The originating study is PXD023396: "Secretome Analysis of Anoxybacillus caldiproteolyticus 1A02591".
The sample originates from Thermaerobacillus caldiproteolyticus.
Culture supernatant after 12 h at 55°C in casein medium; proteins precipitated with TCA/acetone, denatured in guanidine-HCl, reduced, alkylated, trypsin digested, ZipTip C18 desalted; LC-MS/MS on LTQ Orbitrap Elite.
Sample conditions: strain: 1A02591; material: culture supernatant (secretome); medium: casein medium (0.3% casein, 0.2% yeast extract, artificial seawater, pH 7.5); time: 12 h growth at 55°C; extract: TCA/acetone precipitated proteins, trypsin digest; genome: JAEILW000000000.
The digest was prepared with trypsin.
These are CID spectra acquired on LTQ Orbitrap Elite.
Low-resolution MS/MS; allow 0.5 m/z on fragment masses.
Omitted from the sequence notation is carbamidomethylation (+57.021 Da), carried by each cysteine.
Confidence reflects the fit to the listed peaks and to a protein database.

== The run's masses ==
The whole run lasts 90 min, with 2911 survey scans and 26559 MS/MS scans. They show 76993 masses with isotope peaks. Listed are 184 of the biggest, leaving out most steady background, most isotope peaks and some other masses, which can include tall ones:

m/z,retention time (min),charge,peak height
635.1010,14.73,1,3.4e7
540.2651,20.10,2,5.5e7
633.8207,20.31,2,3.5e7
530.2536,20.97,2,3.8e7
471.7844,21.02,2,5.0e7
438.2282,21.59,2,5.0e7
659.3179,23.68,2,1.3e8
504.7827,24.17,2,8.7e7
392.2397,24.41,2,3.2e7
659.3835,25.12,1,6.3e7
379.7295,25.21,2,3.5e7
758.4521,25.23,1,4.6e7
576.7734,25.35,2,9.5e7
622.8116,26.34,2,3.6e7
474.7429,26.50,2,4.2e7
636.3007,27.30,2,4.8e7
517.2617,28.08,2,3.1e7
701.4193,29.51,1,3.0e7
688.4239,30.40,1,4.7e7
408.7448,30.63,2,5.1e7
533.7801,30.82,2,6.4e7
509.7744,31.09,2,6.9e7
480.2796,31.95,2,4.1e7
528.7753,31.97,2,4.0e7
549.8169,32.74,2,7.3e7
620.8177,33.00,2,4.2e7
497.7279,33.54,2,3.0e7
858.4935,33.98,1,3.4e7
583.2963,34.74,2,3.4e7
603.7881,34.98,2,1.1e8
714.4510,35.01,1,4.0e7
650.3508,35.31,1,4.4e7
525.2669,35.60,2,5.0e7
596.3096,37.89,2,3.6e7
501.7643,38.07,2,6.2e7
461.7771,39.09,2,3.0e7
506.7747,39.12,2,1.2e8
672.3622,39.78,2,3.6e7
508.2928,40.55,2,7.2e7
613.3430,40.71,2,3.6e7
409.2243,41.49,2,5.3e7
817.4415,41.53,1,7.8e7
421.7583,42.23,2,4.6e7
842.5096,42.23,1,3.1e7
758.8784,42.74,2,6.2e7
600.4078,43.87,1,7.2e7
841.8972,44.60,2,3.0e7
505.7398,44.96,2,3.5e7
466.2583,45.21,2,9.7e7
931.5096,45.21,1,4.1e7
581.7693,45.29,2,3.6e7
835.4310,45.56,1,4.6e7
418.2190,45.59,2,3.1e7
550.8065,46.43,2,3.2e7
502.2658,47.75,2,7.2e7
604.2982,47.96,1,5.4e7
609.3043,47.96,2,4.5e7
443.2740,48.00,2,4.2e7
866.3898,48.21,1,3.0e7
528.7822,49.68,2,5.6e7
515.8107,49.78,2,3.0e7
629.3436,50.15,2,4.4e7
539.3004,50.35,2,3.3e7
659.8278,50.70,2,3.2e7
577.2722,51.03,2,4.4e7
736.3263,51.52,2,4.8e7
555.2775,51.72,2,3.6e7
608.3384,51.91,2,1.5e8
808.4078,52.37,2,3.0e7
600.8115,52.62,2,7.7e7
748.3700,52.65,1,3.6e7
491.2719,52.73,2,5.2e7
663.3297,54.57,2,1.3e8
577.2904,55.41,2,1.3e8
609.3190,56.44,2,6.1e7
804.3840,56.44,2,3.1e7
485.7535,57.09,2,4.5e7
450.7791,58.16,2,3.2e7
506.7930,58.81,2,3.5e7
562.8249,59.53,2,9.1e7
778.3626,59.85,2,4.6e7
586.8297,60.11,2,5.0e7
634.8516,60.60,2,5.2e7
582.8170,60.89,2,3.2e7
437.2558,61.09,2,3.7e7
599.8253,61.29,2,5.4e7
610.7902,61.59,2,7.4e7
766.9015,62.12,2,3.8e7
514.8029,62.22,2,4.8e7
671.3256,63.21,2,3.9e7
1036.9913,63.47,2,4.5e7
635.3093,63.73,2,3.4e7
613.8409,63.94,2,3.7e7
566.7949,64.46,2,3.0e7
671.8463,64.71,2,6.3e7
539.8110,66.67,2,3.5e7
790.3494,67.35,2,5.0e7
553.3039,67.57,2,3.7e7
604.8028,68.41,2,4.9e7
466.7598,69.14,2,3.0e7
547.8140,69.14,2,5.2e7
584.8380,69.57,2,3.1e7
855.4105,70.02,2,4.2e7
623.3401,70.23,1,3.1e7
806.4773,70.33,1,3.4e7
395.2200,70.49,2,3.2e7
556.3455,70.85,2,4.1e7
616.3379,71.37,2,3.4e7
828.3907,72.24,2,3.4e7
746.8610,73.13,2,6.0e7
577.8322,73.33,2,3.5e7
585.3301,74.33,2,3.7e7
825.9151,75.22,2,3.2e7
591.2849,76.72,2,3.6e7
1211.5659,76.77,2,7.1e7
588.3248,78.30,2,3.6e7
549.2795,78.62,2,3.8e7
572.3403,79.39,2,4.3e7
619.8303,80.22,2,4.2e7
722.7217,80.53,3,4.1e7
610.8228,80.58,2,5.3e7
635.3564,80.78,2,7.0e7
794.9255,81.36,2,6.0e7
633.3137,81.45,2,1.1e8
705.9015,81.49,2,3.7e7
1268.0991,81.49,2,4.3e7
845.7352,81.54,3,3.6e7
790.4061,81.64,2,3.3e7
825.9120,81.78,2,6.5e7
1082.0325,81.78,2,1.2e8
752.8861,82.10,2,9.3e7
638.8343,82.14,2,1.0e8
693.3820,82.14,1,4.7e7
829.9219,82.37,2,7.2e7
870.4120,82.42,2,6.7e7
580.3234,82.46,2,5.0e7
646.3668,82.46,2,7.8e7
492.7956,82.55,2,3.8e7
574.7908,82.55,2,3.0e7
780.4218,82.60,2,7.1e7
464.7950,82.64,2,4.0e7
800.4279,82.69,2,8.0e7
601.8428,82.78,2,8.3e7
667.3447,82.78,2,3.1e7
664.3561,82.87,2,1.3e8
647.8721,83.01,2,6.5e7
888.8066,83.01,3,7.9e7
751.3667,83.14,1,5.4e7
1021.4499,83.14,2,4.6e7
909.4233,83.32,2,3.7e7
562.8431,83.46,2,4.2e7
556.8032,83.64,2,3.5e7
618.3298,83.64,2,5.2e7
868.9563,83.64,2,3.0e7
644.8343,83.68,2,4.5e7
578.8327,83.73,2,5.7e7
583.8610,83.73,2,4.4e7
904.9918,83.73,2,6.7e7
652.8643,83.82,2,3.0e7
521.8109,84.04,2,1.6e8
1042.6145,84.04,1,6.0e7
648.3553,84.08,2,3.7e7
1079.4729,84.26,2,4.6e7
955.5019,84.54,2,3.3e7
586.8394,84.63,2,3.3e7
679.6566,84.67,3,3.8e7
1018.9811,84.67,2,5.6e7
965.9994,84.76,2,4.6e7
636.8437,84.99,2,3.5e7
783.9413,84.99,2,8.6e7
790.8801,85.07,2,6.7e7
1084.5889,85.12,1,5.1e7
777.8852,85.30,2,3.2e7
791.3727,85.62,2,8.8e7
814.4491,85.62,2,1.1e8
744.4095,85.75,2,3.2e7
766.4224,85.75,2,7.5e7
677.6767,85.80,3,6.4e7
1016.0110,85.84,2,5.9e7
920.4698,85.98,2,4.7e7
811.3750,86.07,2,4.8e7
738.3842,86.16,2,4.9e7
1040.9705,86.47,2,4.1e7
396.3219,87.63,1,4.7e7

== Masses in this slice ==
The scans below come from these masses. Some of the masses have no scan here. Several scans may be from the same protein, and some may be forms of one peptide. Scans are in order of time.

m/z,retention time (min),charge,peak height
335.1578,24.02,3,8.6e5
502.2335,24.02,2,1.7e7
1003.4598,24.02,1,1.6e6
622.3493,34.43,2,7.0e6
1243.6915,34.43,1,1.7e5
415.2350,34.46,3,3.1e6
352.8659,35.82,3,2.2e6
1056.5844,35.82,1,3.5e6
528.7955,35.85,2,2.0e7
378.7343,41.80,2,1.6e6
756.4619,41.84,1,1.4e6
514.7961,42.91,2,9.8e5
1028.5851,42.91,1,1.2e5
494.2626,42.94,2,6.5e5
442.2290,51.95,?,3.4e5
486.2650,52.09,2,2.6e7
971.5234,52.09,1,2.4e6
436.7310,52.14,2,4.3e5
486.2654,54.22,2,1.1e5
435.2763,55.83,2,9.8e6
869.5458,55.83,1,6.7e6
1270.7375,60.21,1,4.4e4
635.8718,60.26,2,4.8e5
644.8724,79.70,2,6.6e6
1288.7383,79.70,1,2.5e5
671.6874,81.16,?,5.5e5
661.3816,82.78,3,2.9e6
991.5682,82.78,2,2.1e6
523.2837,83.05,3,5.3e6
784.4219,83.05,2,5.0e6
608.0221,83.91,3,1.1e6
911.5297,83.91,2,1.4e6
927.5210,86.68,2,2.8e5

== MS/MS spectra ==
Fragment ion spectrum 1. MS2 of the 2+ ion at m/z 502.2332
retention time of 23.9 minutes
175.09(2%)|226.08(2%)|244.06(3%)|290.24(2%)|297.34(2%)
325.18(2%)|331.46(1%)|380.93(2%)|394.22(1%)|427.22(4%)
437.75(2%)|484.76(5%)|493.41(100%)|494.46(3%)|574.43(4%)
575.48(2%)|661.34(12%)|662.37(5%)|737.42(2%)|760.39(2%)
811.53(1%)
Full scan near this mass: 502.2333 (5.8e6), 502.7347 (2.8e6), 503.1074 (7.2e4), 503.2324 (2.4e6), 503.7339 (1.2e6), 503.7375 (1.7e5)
Peptide: ENVSFHDR
Confidence: firm
Peak assignments:
175.09: y1
226.08: b2-H2O
244.06: b2
290.24: y2
325.18: b3-H2O
427.22: y3
493.41: p-H2O^2
574.43: y4
575.48: y4 isotope
661.34: y5
662.37: y5 isotope
760.39: y6

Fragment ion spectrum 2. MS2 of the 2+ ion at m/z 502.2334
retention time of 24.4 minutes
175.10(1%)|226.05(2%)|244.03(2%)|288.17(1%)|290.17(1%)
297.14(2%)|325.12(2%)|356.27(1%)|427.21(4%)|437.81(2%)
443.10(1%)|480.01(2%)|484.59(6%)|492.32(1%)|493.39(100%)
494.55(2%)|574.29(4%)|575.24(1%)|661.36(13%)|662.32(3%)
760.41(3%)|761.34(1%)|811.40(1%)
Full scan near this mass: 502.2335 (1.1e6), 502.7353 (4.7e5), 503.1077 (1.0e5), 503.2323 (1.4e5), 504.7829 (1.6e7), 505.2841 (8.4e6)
The same precursor as scan 1. The peaks in common include that scan's b2, y1, y2, y3, y4, y5 and y6.
Peptide: ENVSFHDR
Confidence: firm
Peak assignments:
175.10: y1
226.05: b2-H2O
244.03: b2
290.17: y2
325.12: b3-H2O
427.21: y3
493.39: p-H2O^2
574.29: y4
575.24: y4 isotope
661.36: y5
662.32: y5 isotope
760.41: y6
761.34: y6 isotope
811.40: b7-H2O

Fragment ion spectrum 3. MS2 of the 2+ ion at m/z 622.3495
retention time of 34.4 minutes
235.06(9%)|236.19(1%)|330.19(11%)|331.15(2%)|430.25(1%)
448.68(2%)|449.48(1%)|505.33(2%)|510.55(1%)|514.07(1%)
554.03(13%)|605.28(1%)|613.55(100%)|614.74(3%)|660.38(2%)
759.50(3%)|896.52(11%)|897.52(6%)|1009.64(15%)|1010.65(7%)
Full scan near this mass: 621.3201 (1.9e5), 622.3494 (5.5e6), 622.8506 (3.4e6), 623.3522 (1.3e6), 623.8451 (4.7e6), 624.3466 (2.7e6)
Peptide: HPLHVTEAALR
Confidence: firm
Peak assignments:
235.06: b2
330.19: b3-H2O
430.25: y4
554.03: y10^2
613.55: p-H2O^2
759.50: y7
896.52: y8
897.52: y8 isotope
1009.64: y9
1010.65: y9 isotope

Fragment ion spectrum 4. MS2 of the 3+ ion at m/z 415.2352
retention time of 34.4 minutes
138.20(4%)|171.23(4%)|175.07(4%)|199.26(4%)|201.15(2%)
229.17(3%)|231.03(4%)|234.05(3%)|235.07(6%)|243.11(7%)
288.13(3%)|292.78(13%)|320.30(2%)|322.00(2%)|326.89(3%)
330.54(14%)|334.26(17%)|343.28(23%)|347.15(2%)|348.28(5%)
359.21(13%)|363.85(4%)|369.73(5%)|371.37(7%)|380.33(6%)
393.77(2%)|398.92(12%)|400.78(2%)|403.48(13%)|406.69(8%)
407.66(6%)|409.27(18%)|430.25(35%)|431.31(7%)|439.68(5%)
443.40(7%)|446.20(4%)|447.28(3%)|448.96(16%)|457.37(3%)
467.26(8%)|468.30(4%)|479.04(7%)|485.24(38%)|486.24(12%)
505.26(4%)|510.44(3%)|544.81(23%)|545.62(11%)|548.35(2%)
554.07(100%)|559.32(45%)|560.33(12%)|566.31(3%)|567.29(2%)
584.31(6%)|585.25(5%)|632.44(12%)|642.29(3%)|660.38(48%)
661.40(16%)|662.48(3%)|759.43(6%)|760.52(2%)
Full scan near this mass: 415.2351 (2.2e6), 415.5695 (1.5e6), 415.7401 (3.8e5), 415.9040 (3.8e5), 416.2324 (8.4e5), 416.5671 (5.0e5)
Same neutral mass as scan 3, at another charge and at about the same time. The peaks in common include scan 3's b2, y4, y7 and y10^2.
Peptide: HPLHVTEAALR
Confidence: firm
Peak assignments:
175.07: y1
235.07: b2
288.13: y2
292.78: b5^2
330.54: y6^2
334.26: b6-H2O^2
343.28: b6^2
348.28: b3
359.21: y3
380.33: y7^2
398.92: b7-H2O^2
409.27: p-H2O^3
430.25: y4
431.31: y4 isotope
448.96: y8^2
467.26: b4-H2O
485.24: b4
486.24: b4 isotope
505.26: y9^2
544.81: y10-H2O^2
554.07: y10^2
559.32: y5
560.33: y5 isotope
566.31: b5-H2O
584.31: b5
660.38: y6
661.40: y6 isotope
759.43: y7
760.52: y7 isotope

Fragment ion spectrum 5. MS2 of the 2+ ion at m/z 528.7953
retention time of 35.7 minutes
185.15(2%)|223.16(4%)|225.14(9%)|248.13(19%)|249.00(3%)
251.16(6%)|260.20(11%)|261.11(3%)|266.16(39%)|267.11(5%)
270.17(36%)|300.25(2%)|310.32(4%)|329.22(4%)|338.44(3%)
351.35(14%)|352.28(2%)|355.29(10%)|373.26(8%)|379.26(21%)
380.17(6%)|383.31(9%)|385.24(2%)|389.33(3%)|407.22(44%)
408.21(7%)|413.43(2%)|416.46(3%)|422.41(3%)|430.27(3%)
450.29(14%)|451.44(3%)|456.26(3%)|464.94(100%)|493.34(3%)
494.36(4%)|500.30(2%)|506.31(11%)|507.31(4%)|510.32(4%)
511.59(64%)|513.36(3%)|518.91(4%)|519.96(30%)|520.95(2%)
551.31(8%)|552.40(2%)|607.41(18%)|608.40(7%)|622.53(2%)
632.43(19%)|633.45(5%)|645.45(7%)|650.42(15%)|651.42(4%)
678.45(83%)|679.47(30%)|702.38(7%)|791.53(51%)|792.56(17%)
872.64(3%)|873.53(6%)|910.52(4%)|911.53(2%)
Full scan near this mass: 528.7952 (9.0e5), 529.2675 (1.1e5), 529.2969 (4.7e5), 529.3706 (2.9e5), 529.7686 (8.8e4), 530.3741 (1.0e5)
Peptide: GAHIATVPYK
Confidence: firm
Peak assignments:
248.13: b3-H2O
266.16: b3
310.32: y2
351.35: a4
379.26: b4
380.17: b4 isotope
389.33: y3-H2O
407.22: y3
408.21: y3 isotope
450.29: b5
451.44: b5 isotope
464.94: y8^2
500.30: y9^2
506.31: y4
507.31: y4 isotope
519.96: p-H2O^2
551.31: b6
552.40: b6 isotope
607.41: y5
608.40: y5 isotope
632.43: b7-H2O
633.45: b7-H2O isotope
650.42: b7
651.42: b7 isotope
678.45: y6
679.47: y6 isotope
791.53: y7
792.56: y7 isotope

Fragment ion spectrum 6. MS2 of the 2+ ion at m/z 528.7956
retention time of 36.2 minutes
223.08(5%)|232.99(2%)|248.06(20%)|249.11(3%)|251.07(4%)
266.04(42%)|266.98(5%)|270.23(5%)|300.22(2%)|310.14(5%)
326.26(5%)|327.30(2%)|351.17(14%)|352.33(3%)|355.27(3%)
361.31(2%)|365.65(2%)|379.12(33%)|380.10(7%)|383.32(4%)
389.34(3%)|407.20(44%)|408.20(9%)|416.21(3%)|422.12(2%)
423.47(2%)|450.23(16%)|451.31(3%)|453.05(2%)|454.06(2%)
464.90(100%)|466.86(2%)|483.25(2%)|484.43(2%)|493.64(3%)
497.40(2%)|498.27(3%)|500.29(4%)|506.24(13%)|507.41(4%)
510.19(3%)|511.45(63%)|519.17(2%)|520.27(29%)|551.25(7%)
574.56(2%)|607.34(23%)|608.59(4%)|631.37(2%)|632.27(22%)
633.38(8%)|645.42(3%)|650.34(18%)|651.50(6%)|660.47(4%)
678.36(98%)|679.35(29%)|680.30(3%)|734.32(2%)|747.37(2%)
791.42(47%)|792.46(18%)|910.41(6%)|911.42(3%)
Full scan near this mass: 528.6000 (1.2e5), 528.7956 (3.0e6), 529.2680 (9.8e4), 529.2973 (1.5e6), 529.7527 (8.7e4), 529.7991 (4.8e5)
Same precursor as scan 5. Shared peaks include that scan's y2, y3, y4, y5, y6, y7, y8^2 and y9^2.
Peptide: GAHIATVPYK
Confidence: firm
Peak assignments:
248.06: b3-H2O
266.04: b3
310.14: y2
351.17: a4
379.12: b4
380.10: b4 isotope
407.20: y3
408.20: y3 isotope
450.23: b5
451.31: b5 isotope
464.90: y8^2
500.29: y9^2
506.24: y4
507.41: y4 isotope
551.25: b6
607.34: y5
632.27: b7-H2O
633.38: b7-H2O isotope
650.34: b7
651.50: b7 isotope
678.36: y6
679.35: y6 isotope
747.37: b8
791.42: y7
792.46: y7 isotope
910.41: b9

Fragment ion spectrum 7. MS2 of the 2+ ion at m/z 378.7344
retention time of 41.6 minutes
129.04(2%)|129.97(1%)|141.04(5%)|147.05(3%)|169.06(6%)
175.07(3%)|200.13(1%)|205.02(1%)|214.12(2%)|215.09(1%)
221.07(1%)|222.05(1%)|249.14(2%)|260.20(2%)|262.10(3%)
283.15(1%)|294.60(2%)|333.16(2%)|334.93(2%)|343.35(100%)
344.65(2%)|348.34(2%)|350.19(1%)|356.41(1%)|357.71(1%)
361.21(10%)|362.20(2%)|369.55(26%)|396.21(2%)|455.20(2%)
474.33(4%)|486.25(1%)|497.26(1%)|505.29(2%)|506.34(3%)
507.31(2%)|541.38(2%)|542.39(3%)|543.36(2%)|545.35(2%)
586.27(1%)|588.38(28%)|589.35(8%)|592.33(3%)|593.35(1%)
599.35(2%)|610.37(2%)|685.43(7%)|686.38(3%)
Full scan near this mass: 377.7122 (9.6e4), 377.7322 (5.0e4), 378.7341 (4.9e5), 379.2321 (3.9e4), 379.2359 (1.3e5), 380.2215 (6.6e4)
Peptide: APNITIK
Confidence: firm
Peak assignments:
129.04: y1-H2O
141.04: a2
147.05: y1
169.06: b2
343.35: y6^2
361.21: y3
362.20: y3 isotope
369.55: p-H2O^2
474.33: y4
588.38: y5
589.35: y5 isotope
592.33: b6-H2O
685.43: y6
686.38: y6 isotope

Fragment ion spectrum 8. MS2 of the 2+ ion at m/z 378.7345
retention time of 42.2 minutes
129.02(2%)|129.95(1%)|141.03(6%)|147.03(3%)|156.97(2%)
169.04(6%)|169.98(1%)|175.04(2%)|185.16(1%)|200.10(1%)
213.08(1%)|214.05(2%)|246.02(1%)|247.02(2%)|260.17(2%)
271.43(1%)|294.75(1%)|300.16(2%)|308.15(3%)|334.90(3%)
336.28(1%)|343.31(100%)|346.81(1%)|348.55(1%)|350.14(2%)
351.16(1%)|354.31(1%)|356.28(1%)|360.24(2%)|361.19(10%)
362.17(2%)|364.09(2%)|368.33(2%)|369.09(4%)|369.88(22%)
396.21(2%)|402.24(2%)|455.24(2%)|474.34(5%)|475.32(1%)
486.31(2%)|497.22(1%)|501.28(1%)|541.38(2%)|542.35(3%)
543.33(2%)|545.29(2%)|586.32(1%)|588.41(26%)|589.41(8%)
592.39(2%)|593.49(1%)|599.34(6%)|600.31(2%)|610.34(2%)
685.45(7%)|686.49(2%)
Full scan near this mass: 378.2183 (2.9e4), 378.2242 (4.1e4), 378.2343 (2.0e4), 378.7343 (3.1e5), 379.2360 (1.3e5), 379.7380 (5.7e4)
The same precursor as scan 7. Recurring here: that scan's b2, y1, y3, y4, y5, y6 and y6^2.
Peptide: APNITIK
Confidence: firm
Peak assignments:
129.02: y1-H2O
141.03: a2
147.03: y1
169.04: b2
343.31: y6^2
361.19: y3
362.17: y3 isotope
369.88: p-H2O^2
396.21: b4
474.34: y4
475.32: y4 isotope
588.41: y5
589.41: y5 isotope
592.39: b6-H2O
593.49: b6-H2O isotope
610.34: b6
685.45: y6
686.49: y6 isotope

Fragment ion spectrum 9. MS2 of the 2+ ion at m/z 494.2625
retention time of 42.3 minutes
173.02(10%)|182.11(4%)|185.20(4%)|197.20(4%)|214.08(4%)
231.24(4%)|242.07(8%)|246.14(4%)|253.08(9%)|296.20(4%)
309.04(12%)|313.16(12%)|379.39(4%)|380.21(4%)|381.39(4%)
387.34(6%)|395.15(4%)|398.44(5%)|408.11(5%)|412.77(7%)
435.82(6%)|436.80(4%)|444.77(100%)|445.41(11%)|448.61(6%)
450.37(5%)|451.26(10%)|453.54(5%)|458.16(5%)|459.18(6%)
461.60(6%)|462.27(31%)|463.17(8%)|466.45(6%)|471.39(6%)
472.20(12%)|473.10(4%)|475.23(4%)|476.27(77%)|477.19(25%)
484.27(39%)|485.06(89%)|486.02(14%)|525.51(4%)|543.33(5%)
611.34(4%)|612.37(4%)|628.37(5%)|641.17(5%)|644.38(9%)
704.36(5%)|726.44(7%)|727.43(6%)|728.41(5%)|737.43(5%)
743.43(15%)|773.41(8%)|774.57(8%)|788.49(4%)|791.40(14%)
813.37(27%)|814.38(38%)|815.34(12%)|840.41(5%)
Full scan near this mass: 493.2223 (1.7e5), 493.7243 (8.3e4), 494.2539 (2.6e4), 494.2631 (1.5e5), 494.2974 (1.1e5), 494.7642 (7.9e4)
Peptide: VPM(+15.99)TPEGLK
Confidence: good
Peak assignments:
197.20: b2
444.77: y8^2
485.06: p-H2O^2
543.33: y5
644.38: y6
773.41: y7-H2O
791.40: y7
813.37: a8

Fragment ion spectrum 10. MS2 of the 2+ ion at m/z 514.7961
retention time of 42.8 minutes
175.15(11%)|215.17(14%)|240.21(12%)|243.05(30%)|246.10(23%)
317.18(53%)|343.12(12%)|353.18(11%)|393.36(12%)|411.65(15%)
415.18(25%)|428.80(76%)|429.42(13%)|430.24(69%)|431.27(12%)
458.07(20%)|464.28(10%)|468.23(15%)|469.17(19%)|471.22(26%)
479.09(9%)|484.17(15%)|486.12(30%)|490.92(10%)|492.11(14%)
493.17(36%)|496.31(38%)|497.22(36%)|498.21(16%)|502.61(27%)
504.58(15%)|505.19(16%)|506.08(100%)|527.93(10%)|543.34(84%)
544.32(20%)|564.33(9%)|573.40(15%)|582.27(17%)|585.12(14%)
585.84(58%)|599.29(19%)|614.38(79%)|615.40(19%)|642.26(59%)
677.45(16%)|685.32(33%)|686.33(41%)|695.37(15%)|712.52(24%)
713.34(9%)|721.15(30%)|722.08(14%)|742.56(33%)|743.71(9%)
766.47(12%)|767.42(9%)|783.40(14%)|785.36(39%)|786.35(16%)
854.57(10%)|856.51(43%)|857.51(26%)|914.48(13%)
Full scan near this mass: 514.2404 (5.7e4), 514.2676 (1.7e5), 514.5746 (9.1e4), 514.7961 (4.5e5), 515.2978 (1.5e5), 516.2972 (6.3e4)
Peptide: TANQALLAAR
Confidence: firm
Peak assignments:
175.15: y1
246.10: y2
317.18: y3
415.18: b4
428.80: y8^2
430.24: y4
431.27: y4 isotope
464.28: y9^2
468.23: b5-H2O
469.17: b5-NH3
486.12: b5
506.08: p-H2O^2
543.34: y5
544.32: y5 isotope
582.27: b6-NH3
599.29: b6
614.38: y6
615.40: y6 isotope
695.37: b7-NH3
712.52: b7
713.34: b7 isotope
742.56: y7
743.71: y7 isotope
783.40: b8
854.57: b9
856.51: y8
857.51: y8 isotope

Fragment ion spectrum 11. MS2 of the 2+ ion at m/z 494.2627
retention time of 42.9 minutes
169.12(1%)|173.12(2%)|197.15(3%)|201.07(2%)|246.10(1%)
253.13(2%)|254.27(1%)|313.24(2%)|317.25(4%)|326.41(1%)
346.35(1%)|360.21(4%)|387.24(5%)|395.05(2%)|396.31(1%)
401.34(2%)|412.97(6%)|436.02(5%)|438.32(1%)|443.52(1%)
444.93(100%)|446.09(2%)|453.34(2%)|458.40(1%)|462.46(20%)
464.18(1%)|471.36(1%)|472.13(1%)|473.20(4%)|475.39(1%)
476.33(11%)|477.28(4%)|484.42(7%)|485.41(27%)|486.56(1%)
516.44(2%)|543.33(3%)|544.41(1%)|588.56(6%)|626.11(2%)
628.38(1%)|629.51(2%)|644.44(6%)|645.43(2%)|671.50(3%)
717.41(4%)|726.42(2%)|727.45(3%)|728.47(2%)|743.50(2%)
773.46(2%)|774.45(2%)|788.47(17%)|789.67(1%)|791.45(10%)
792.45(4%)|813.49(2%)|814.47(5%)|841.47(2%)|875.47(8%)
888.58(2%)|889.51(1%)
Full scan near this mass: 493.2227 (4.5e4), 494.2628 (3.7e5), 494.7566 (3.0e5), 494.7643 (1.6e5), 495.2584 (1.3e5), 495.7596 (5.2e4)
Same precursor as scan 9. The peaks in common include scan 9's b2, y5, y6, y7 and y8^2.
Peptide: VPM(+15.99)TPEGLK
Confidence: firm
Peak assignments:
197.15: b2
317.25: y3
387.24: y7-H2O^2
444.93: y8^2
485.41: p-H2O^2
543.33: y5
544.41: y5 isotope
644.44: y6
645.43: y6 isotope
791.45: y7
792.45: y7 isotope
813.49: a8
841.47: b8
888.58: y8
889.51: y8 isotope

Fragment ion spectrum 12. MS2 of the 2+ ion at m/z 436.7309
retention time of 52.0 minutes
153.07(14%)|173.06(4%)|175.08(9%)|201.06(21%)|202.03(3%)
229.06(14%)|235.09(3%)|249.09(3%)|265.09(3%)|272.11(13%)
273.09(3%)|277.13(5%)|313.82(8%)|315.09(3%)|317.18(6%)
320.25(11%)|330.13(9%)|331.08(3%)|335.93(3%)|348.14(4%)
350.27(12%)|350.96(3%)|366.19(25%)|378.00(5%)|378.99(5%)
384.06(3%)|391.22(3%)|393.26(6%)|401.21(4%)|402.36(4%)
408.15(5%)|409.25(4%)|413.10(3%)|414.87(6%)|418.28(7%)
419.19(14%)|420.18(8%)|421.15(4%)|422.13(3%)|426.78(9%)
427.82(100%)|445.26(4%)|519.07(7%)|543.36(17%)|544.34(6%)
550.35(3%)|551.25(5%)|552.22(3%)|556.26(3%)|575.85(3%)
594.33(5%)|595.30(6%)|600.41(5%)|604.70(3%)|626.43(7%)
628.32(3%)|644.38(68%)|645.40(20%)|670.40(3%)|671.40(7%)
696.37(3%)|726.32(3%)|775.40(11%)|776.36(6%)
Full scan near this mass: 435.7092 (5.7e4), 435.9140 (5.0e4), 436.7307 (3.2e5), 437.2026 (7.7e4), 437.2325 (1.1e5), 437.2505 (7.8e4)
Compared with scan 11, this peptide measures about 115.06 Da lighter. Shared peaks include scan 11's y3, y5 and y6. Moved by the same mass: that scan's b8 to 726.32 (b7 here).
Peptide: PMTPEGLK
Confidence: firm
Peak assignments:
201.06: a2
229.06: b2
272.11: y5^2
317.18: y3
330.13: b3
427.82: p-H2O^2
543.36: y5
544.34: y5 isotope
556.26: b5
595.30: b6-H2O
626.43: y6-H2O
644.38: y6
645.40: y6 isotope
726.32: b7
775.40: y7
776.36: y7 isotope

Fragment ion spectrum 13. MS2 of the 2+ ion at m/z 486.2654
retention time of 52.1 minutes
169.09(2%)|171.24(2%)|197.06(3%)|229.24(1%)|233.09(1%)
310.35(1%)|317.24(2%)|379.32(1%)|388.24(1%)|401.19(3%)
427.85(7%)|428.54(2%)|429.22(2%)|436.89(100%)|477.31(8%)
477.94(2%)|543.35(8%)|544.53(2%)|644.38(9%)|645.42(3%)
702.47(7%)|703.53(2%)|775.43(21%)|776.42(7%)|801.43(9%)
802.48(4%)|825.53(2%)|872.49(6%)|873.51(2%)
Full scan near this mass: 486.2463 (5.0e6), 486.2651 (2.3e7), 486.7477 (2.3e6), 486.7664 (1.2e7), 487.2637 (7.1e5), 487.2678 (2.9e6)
Compared with scan 9, the neutral mass is about 15.99 Da lighter. The peaks in common include that scan's b2, y5 and y6. Moved by the same mass, divided by the ion's charge: that scan's y7 to 775.43, y8^2 to 436.89.
Peptide: VPMTPEGLK
Confidence: firm
Peak assignments:
169.09: a2
197.06: b2
317.24: y3
401.19: a4
427.85: y8-H2O^2
436.89: y8^2
477.31: p-H2O^2
543.35: y5
544.53: y5 isotope
644.38: y6
645.42: y6 isotope
775.43: y7
776.42: y7 isotope
825.53: b8
872.49: y8
873.51: y8 isotope

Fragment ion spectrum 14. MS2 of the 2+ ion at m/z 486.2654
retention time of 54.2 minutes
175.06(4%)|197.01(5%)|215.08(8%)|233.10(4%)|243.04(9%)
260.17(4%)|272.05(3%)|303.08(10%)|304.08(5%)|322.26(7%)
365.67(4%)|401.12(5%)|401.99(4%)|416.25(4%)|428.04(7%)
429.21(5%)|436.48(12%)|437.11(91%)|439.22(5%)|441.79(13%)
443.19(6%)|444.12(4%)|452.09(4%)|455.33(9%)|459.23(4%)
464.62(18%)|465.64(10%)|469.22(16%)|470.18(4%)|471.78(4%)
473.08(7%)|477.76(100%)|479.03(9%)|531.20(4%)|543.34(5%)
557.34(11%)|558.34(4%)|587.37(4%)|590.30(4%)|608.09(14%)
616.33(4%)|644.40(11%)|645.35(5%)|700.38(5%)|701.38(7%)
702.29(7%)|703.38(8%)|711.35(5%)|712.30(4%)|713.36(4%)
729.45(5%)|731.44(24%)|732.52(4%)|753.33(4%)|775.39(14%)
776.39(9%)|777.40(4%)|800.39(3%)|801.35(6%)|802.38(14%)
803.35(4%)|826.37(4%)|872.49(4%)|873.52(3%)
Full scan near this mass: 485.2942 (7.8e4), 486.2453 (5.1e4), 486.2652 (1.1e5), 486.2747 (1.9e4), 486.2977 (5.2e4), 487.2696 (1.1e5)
Same precursor as scan 13, but 2 min later. Recurring here: that scan's b2, y5, y6, y7, y8 and y8^2.
Peptide: VPMTPEGLK
Confidence: good
Peak assignments:
197.01: b2
243.04: y2-NH3
260.17: y2
437.11: y8^2
543.34: y5
644.40: y6
645.35: y6 isotope
775.39: y7
776.39: y7 isotope
872.49: y8

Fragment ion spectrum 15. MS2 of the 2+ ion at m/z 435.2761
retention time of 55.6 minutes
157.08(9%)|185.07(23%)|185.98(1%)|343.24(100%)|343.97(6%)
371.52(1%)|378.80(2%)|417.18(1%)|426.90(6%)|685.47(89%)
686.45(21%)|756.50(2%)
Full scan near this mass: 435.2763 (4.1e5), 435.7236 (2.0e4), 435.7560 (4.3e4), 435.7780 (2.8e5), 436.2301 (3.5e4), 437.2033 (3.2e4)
Peptide: IAPNITIK
Confidence: good
Peak assignments:
157.08: a2
185.07: b2
343.24: y6^2
378.80: y7^2
685.47: y6
686.45: y6 isotope
756.50: y7

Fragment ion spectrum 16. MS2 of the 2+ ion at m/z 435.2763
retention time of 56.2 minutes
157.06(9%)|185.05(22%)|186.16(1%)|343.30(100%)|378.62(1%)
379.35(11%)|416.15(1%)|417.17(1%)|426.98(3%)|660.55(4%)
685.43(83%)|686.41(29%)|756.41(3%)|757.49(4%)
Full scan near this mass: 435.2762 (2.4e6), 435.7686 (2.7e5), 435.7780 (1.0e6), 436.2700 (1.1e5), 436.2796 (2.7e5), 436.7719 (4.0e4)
The same precursor as scan 15. Shared peaks include that scan's b2, y6, y6^2 and y7.
Peptide: IAPNITIK
Confidence: good
Peak assignments:
157.06: a2
185.05: b2
343.30: y6^2
685.43: y6
686.41: y6 isotope
756.41: y7

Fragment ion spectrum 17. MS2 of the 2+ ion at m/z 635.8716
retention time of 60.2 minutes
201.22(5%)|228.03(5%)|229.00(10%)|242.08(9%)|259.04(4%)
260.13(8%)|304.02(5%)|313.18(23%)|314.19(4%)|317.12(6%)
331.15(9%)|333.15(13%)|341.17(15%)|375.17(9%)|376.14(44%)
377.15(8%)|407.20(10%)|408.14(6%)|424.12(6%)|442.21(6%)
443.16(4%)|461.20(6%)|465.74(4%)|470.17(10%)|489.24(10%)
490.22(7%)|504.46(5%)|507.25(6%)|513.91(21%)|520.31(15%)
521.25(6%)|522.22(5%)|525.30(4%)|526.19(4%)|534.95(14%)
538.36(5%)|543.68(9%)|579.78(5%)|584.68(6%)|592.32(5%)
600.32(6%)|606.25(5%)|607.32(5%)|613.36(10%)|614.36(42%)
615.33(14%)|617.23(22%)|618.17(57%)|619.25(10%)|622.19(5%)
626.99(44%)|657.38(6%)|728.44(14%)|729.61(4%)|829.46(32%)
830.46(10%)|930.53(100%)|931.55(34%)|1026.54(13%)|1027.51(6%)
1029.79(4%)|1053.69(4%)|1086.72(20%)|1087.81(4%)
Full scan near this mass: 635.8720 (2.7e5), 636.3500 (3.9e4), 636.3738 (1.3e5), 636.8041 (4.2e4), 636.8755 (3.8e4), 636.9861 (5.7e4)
Peptide: LAGVTTNPSLVAK
Confidence: firm
Peak assignments:
242.08: b3
313.18: a4
317.12: y3
341.17: b4
442.21: b5
465.74: y9^2
525.30: b6-H2O
534.95: y11-H2O^2
614.36: y6
615.33: y6 isotope
626.99: p-H2O^2
657.38: b7
728.44: y7
729.61: y7 isotope
829.46: y8
830.46: y8 isotope
930.53: y9
931.55: y9 isotope
1053.69: b11
1086.72: y11
1087.81: y11 isotope

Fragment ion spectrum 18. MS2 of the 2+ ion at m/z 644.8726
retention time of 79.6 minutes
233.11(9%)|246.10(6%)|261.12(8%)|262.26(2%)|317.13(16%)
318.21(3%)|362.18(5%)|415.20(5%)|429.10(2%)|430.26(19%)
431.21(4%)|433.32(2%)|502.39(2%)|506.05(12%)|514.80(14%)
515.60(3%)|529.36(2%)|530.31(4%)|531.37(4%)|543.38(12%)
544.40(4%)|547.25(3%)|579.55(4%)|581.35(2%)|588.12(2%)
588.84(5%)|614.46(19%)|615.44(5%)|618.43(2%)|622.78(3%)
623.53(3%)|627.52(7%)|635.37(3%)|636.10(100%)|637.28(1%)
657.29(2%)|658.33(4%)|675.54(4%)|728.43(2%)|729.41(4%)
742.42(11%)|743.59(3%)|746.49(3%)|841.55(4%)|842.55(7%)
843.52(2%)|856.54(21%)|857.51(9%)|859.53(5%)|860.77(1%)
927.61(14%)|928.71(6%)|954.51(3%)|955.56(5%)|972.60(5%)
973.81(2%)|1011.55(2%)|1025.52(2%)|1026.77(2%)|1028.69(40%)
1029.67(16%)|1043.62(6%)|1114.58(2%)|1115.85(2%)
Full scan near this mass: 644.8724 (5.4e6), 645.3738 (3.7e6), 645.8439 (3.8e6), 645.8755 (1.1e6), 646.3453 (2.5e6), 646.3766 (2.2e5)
Compared with scan 10, the neutral mass is about 260.15 Da heavier. Shared peaks include scan 10's y2, y3, y4, y5, y6, y7 and y8. Moved by the same mass: that scan's b5 to 746.49 (b7 here), b6 to 859.53 (b8 here), b7 to 972.60 (b9 here), b8 to 1043.62 (b10 here), b9 to 1114.58 (b11 here).
Peptide: IFTANQALLAAR
Confidence: firm
Peak assignments:
233.11: a2
246.10: y2
261.12: b2
317.13: y3
362.18: b3
415.20: b4-H2O
430.26: y4
431.21: y4 isotope
506.05: y10-H2O^2
514.80: y10^2
530.31: b5-NH3
543.38: y5
544.40: y5 isotope
547.25: b5
614.46: y6
615.44: y6 isotope
636.10: p-H2O^2
658.33: b6-NH3
728.43: b7-H2O
729.41: b7-NH3
742.42: y7
743.59: y7 isotope
746.49: b7
841.55: b8-H2O
842.55: b8-NH3
843.52: b8-NH3 isotope
856.54: y8
857.51: y8 isotope
859.53: b8
927.61: y9
928.71: y9 isotope
954.51: b9-H2O
955.56: b9-NH3
972.60: b9
1011.55: y10-NH3
1025.52: b10-H2O
1028.69: y10
1029.67: y10 isotope
1043.62: b10
1114.58: b11

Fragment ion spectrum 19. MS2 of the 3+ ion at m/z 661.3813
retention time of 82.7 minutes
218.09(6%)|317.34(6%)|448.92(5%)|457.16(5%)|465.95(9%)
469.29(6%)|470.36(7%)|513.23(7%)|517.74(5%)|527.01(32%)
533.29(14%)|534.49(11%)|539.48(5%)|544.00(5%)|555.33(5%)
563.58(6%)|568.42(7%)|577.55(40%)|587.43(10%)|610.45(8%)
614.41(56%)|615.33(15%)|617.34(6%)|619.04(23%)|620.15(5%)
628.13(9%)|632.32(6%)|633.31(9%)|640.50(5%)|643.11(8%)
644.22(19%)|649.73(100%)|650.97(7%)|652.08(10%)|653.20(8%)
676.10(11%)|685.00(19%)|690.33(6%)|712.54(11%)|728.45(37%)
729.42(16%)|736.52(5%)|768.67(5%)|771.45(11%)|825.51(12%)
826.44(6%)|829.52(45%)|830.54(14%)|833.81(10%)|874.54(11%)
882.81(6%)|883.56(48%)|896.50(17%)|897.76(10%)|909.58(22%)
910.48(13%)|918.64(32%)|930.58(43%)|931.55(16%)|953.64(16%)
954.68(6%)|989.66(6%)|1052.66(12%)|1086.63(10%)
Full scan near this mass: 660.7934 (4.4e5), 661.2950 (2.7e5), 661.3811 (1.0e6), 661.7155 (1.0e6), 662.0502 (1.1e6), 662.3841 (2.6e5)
Relative to scan 17, the neutral mass is about 711.39 Da heavier. Shared peaks include scan 17's y3, y6, y7, y8, y9, y9^2 and y11. Moved by the same mass: scan 17's b3 to 953.64 (b10 here), b4 to 1052.66 (b11 here).
Peptide: KANELGVLAGVTTNPSLVAK
Confidence: firm
Peak assignments:
218.09: y2
317.34: y3
448.92: b9^2
465.95: y9^2
527.01: b11^2
544.00: y11^2
568.42: b12-H2O^2
577.55: b12^2
614.41: y6
615.33: y6 isotope
619.04: b13-H2O^2
628.13: b13^2
676.10: b14-H2O^2
685.00: b14^2
712.54: b7
728.45: y7
729.42: y7 isotope
825.51: b8
826.44: b8 isotope
829.52: y8
830.54: y8 isotope
833.81: b17^2
896.50: b9
909.58: b19-H2O^2
918.64: b19^2
930.58: y9
931.55: y9 isotope
953.64: b10
954.68: b10 isotope
1052.66: b11
1086.63: y11

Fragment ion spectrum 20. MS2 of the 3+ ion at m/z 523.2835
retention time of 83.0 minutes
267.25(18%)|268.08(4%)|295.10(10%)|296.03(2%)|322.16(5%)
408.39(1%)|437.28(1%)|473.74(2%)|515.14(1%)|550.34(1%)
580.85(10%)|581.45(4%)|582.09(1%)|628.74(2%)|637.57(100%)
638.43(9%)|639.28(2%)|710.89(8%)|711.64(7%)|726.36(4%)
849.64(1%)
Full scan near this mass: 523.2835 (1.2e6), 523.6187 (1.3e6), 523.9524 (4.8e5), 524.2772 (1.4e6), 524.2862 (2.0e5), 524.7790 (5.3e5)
Peptide: FFIDTANLEEIKK
Confidence: good
Peak assignments:
267.25: a2
295.10: b2
580.85: y10^2
637.57: y11^2
710.89: y12^2

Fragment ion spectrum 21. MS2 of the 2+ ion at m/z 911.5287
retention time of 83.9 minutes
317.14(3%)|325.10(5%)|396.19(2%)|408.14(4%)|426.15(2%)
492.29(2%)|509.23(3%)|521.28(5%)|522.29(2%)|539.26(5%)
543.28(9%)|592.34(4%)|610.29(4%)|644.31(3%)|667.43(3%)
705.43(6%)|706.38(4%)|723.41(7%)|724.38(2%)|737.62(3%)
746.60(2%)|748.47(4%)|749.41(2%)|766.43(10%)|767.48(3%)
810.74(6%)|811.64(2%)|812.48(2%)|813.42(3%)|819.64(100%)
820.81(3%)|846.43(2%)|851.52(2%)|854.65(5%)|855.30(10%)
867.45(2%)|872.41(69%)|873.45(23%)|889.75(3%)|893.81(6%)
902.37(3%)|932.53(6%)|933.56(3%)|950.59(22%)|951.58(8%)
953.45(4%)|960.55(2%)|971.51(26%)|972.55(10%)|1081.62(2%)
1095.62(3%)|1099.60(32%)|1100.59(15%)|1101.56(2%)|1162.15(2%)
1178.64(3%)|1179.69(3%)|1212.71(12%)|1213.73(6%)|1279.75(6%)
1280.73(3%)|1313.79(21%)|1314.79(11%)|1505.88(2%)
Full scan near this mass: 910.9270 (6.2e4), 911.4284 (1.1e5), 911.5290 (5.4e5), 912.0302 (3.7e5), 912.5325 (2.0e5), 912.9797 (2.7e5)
Compared with scan 13, this peptide measures about 850.53 Da heavier. Recurring here: that scan's y3, y5, y6 and y8.
Peptide: IAPNITIKVPMTPEGLK
Confidence: firm
Peak assignments:
317.14: y3
396.19: b4
492.29: b5-NH3
509.23: b5
543.28: y5
592.34: b6-H2O
610.29: b6
644.31: y6
705.43: b7-H2O
723.41: b7
724.38: b7 isotope
819.64: y15^2
851.52: b8
855.30: y16^2 or y8-NH3
872.41: y8
873.45: y8 isotope
932.53: b9-H2O
950.59: b9
951.58: b9 isotope
953.45: y9-H2O
971.51: y9
972.55: y9 isotope
1081.62: y10-H2O
1099.60: y10
1100.59: y10 isotope
1178.64: b11
1179.69: b11 isotope
1212.71: y11
1213.73: y11 isotope
1279.75: b12
1280.73: b12 isotope
1313.79: y12
1314.79: y12 isotope
1505.88: b14

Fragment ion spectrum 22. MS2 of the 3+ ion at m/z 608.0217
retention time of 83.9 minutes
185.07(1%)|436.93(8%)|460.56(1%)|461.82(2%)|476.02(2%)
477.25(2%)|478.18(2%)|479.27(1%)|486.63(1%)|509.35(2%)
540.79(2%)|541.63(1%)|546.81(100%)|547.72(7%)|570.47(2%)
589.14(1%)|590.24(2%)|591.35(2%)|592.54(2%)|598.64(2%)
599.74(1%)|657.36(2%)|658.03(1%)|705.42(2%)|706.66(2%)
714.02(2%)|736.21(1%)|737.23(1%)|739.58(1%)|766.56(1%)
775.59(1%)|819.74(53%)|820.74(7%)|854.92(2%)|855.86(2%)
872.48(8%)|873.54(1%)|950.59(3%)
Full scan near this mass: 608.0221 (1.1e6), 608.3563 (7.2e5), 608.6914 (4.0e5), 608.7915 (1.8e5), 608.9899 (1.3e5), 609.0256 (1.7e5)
Same neutral mass as scan 21, at another charge and at about the same time. Recurring here: that scan's b9, y8 and y15^2.
Peptide: IAPNITIKVPMTPEGLK
Confidence: firm
Peak assignments:
436.93: y8^2
476.02: b9^2
546.81: y15^3
657.36: y12^2
714.02: y13^2
819.74: y15^2
854.92: y16^2
872.48: y8
873.54: y8 isotope
950.59: b9

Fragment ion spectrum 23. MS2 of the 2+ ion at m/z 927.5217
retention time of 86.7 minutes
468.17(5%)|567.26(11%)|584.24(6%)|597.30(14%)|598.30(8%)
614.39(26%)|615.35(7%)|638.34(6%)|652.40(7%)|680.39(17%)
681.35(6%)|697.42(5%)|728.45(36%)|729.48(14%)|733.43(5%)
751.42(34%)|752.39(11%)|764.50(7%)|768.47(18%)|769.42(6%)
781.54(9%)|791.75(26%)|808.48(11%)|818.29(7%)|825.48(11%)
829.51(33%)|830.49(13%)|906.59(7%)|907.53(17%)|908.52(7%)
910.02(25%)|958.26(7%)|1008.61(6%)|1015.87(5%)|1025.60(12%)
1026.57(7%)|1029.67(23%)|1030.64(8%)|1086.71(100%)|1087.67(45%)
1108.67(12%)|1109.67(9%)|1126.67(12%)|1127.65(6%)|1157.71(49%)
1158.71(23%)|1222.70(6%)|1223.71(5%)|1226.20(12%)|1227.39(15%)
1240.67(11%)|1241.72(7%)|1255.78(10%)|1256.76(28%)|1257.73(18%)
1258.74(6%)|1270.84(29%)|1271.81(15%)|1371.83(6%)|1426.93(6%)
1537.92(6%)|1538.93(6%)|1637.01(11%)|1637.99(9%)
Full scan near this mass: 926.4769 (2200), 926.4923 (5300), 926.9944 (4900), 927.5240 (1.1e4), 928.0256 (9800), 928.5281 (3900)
Against scan 19, the neutral mass is about 128.09 Da lighter. The peaks in common include scan 19's y6, y7, y8 and y11. Moved by the same mass: scan 19's b7 to 584.24 (b6 here), b8 to 697.42 (b7 here), b9 to 768.47 (b8 here), b10 to 825.48 (b9 here).
Peptide: ANELGVLAGVTTNPSLVAK
Confidence: firm
Peak assignments:
468.17: b5-NH3
567.26: b6-NH3
584.24: b6
614.39: y6
615.35: y6 isotope
680.39: b7-NH3
681.35: b7-NH3 isotope
697.42: b7
728.45: y7
729.48: y7 isotope
751.42: b8-NH3
752.39: b8-NH3 isotope
768.47: b8
769.42: b8 isotope
808.48: b9-NH3
825.48: b9
829.51: y8
830.49: y8 isotope
906.59: b10-H2O
907.53: b10-NH3
908.52: b10-NH3 isotope
1008.61: b11-NH3
1025.60: b11
1026.57: b11 isotope
1029.67: y10
1030.64: y10 isotope
1086.71: y11
1087.67: y11 isotope
1108.67: b12-H2O
1126.67: b12
1127.65: b12 isotope
1157.71: y12
1158.71: y12 isotope
1222.70: b13-H2O
1240.67: b13
1241.72: b13 isotope
1270.84: y13
1271.81: y13 isotope
1426.93: y15
1537.92: b16
1538.93: b16 isotope
1637.01: b17
1637.99: b17 isotope

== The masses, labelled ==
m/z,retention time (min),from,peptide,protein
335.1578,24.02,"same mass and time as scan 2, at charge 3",ENVSFHDR,tal
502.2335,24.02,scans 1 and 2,ENVSFHDR,tal
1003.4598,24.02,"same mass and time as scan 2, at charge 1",ENVSFHDR,tal
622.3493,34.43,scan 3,HPLHVTEAALR,tal
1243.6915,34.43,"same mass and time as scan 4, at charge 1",HPLHVTEAALR,tal
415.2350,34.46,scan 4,HPLHVTEAALR,tal
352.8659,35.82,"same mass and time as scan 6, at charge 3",GAHIATVPYK,tal
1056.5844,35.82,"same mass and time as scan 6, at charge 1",GAHIATVPYK,tal
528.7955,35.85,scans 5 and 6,GAHIATVPYK,tal
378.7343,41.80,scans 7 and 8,APNITIK,tal
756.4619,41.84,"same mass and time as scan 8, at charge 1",APNITIK,tal
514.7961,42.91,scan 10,TANQALLAAR,tal
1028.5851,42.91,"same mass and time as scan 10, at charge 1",TANQALLAAR,tal
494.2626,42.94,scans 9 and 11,VPM(+15.99)TPEGLK,tal
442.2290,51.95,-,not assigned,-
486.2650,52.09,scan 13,VPMTPEGLK,tal
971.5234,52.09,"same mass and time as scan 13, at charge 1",VPMTPEGLK,tal
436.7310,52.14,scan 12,PMTPEGLK,tal
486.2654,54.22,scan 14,VPMTPEGLK,tal
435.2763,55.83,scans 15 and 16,IAPNITIK,tal
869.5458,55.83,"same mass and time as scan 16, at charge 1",IAPNITIK,tal
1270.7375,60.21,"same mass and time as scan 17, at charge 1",LAGVTTNPSLVAK,tal
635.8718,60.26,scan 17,LAGVTTNPSLVAK,tal
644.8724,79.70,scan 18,IFTANQALLAAR,tal
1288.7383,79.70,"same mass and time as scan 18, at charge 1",IFTANQALLAAR,tal
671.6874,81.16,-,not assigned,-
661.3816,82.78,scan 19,KANELGVLAGVTTNPSLVAK,tal
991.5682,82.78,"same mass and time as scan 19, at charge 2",KANELGVLAGVTTNPSLVAK,tal
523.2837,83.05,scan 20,FFIDTANLEEIKK,tal
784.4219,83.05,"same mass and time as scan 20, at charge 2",FFIDTANLEEIKK,tal
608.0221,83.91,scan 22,IAPNITIKVPMTPEGLK,tal
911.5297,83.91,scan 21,IAPNITIKVPMTPEGLK,tal
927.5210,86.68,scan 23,ANELGVLAGVTTNPSLVAK,tal

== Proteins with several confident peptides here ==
- Scans 1, 2, 3, 4, 5, 6, 7, 8, 9, 10, 11, 12, 13, 14, 15, 16, 17, 18, 19, 20, 21, 22 and 23: 14 peptides of Probable transaldolase (tal, A0A7V9Z5J5, Thermaerobacillus caldiproteolyticus). These scans cover residues 3-42, 76-92, 109-120 and 167-187 of its 212 residues.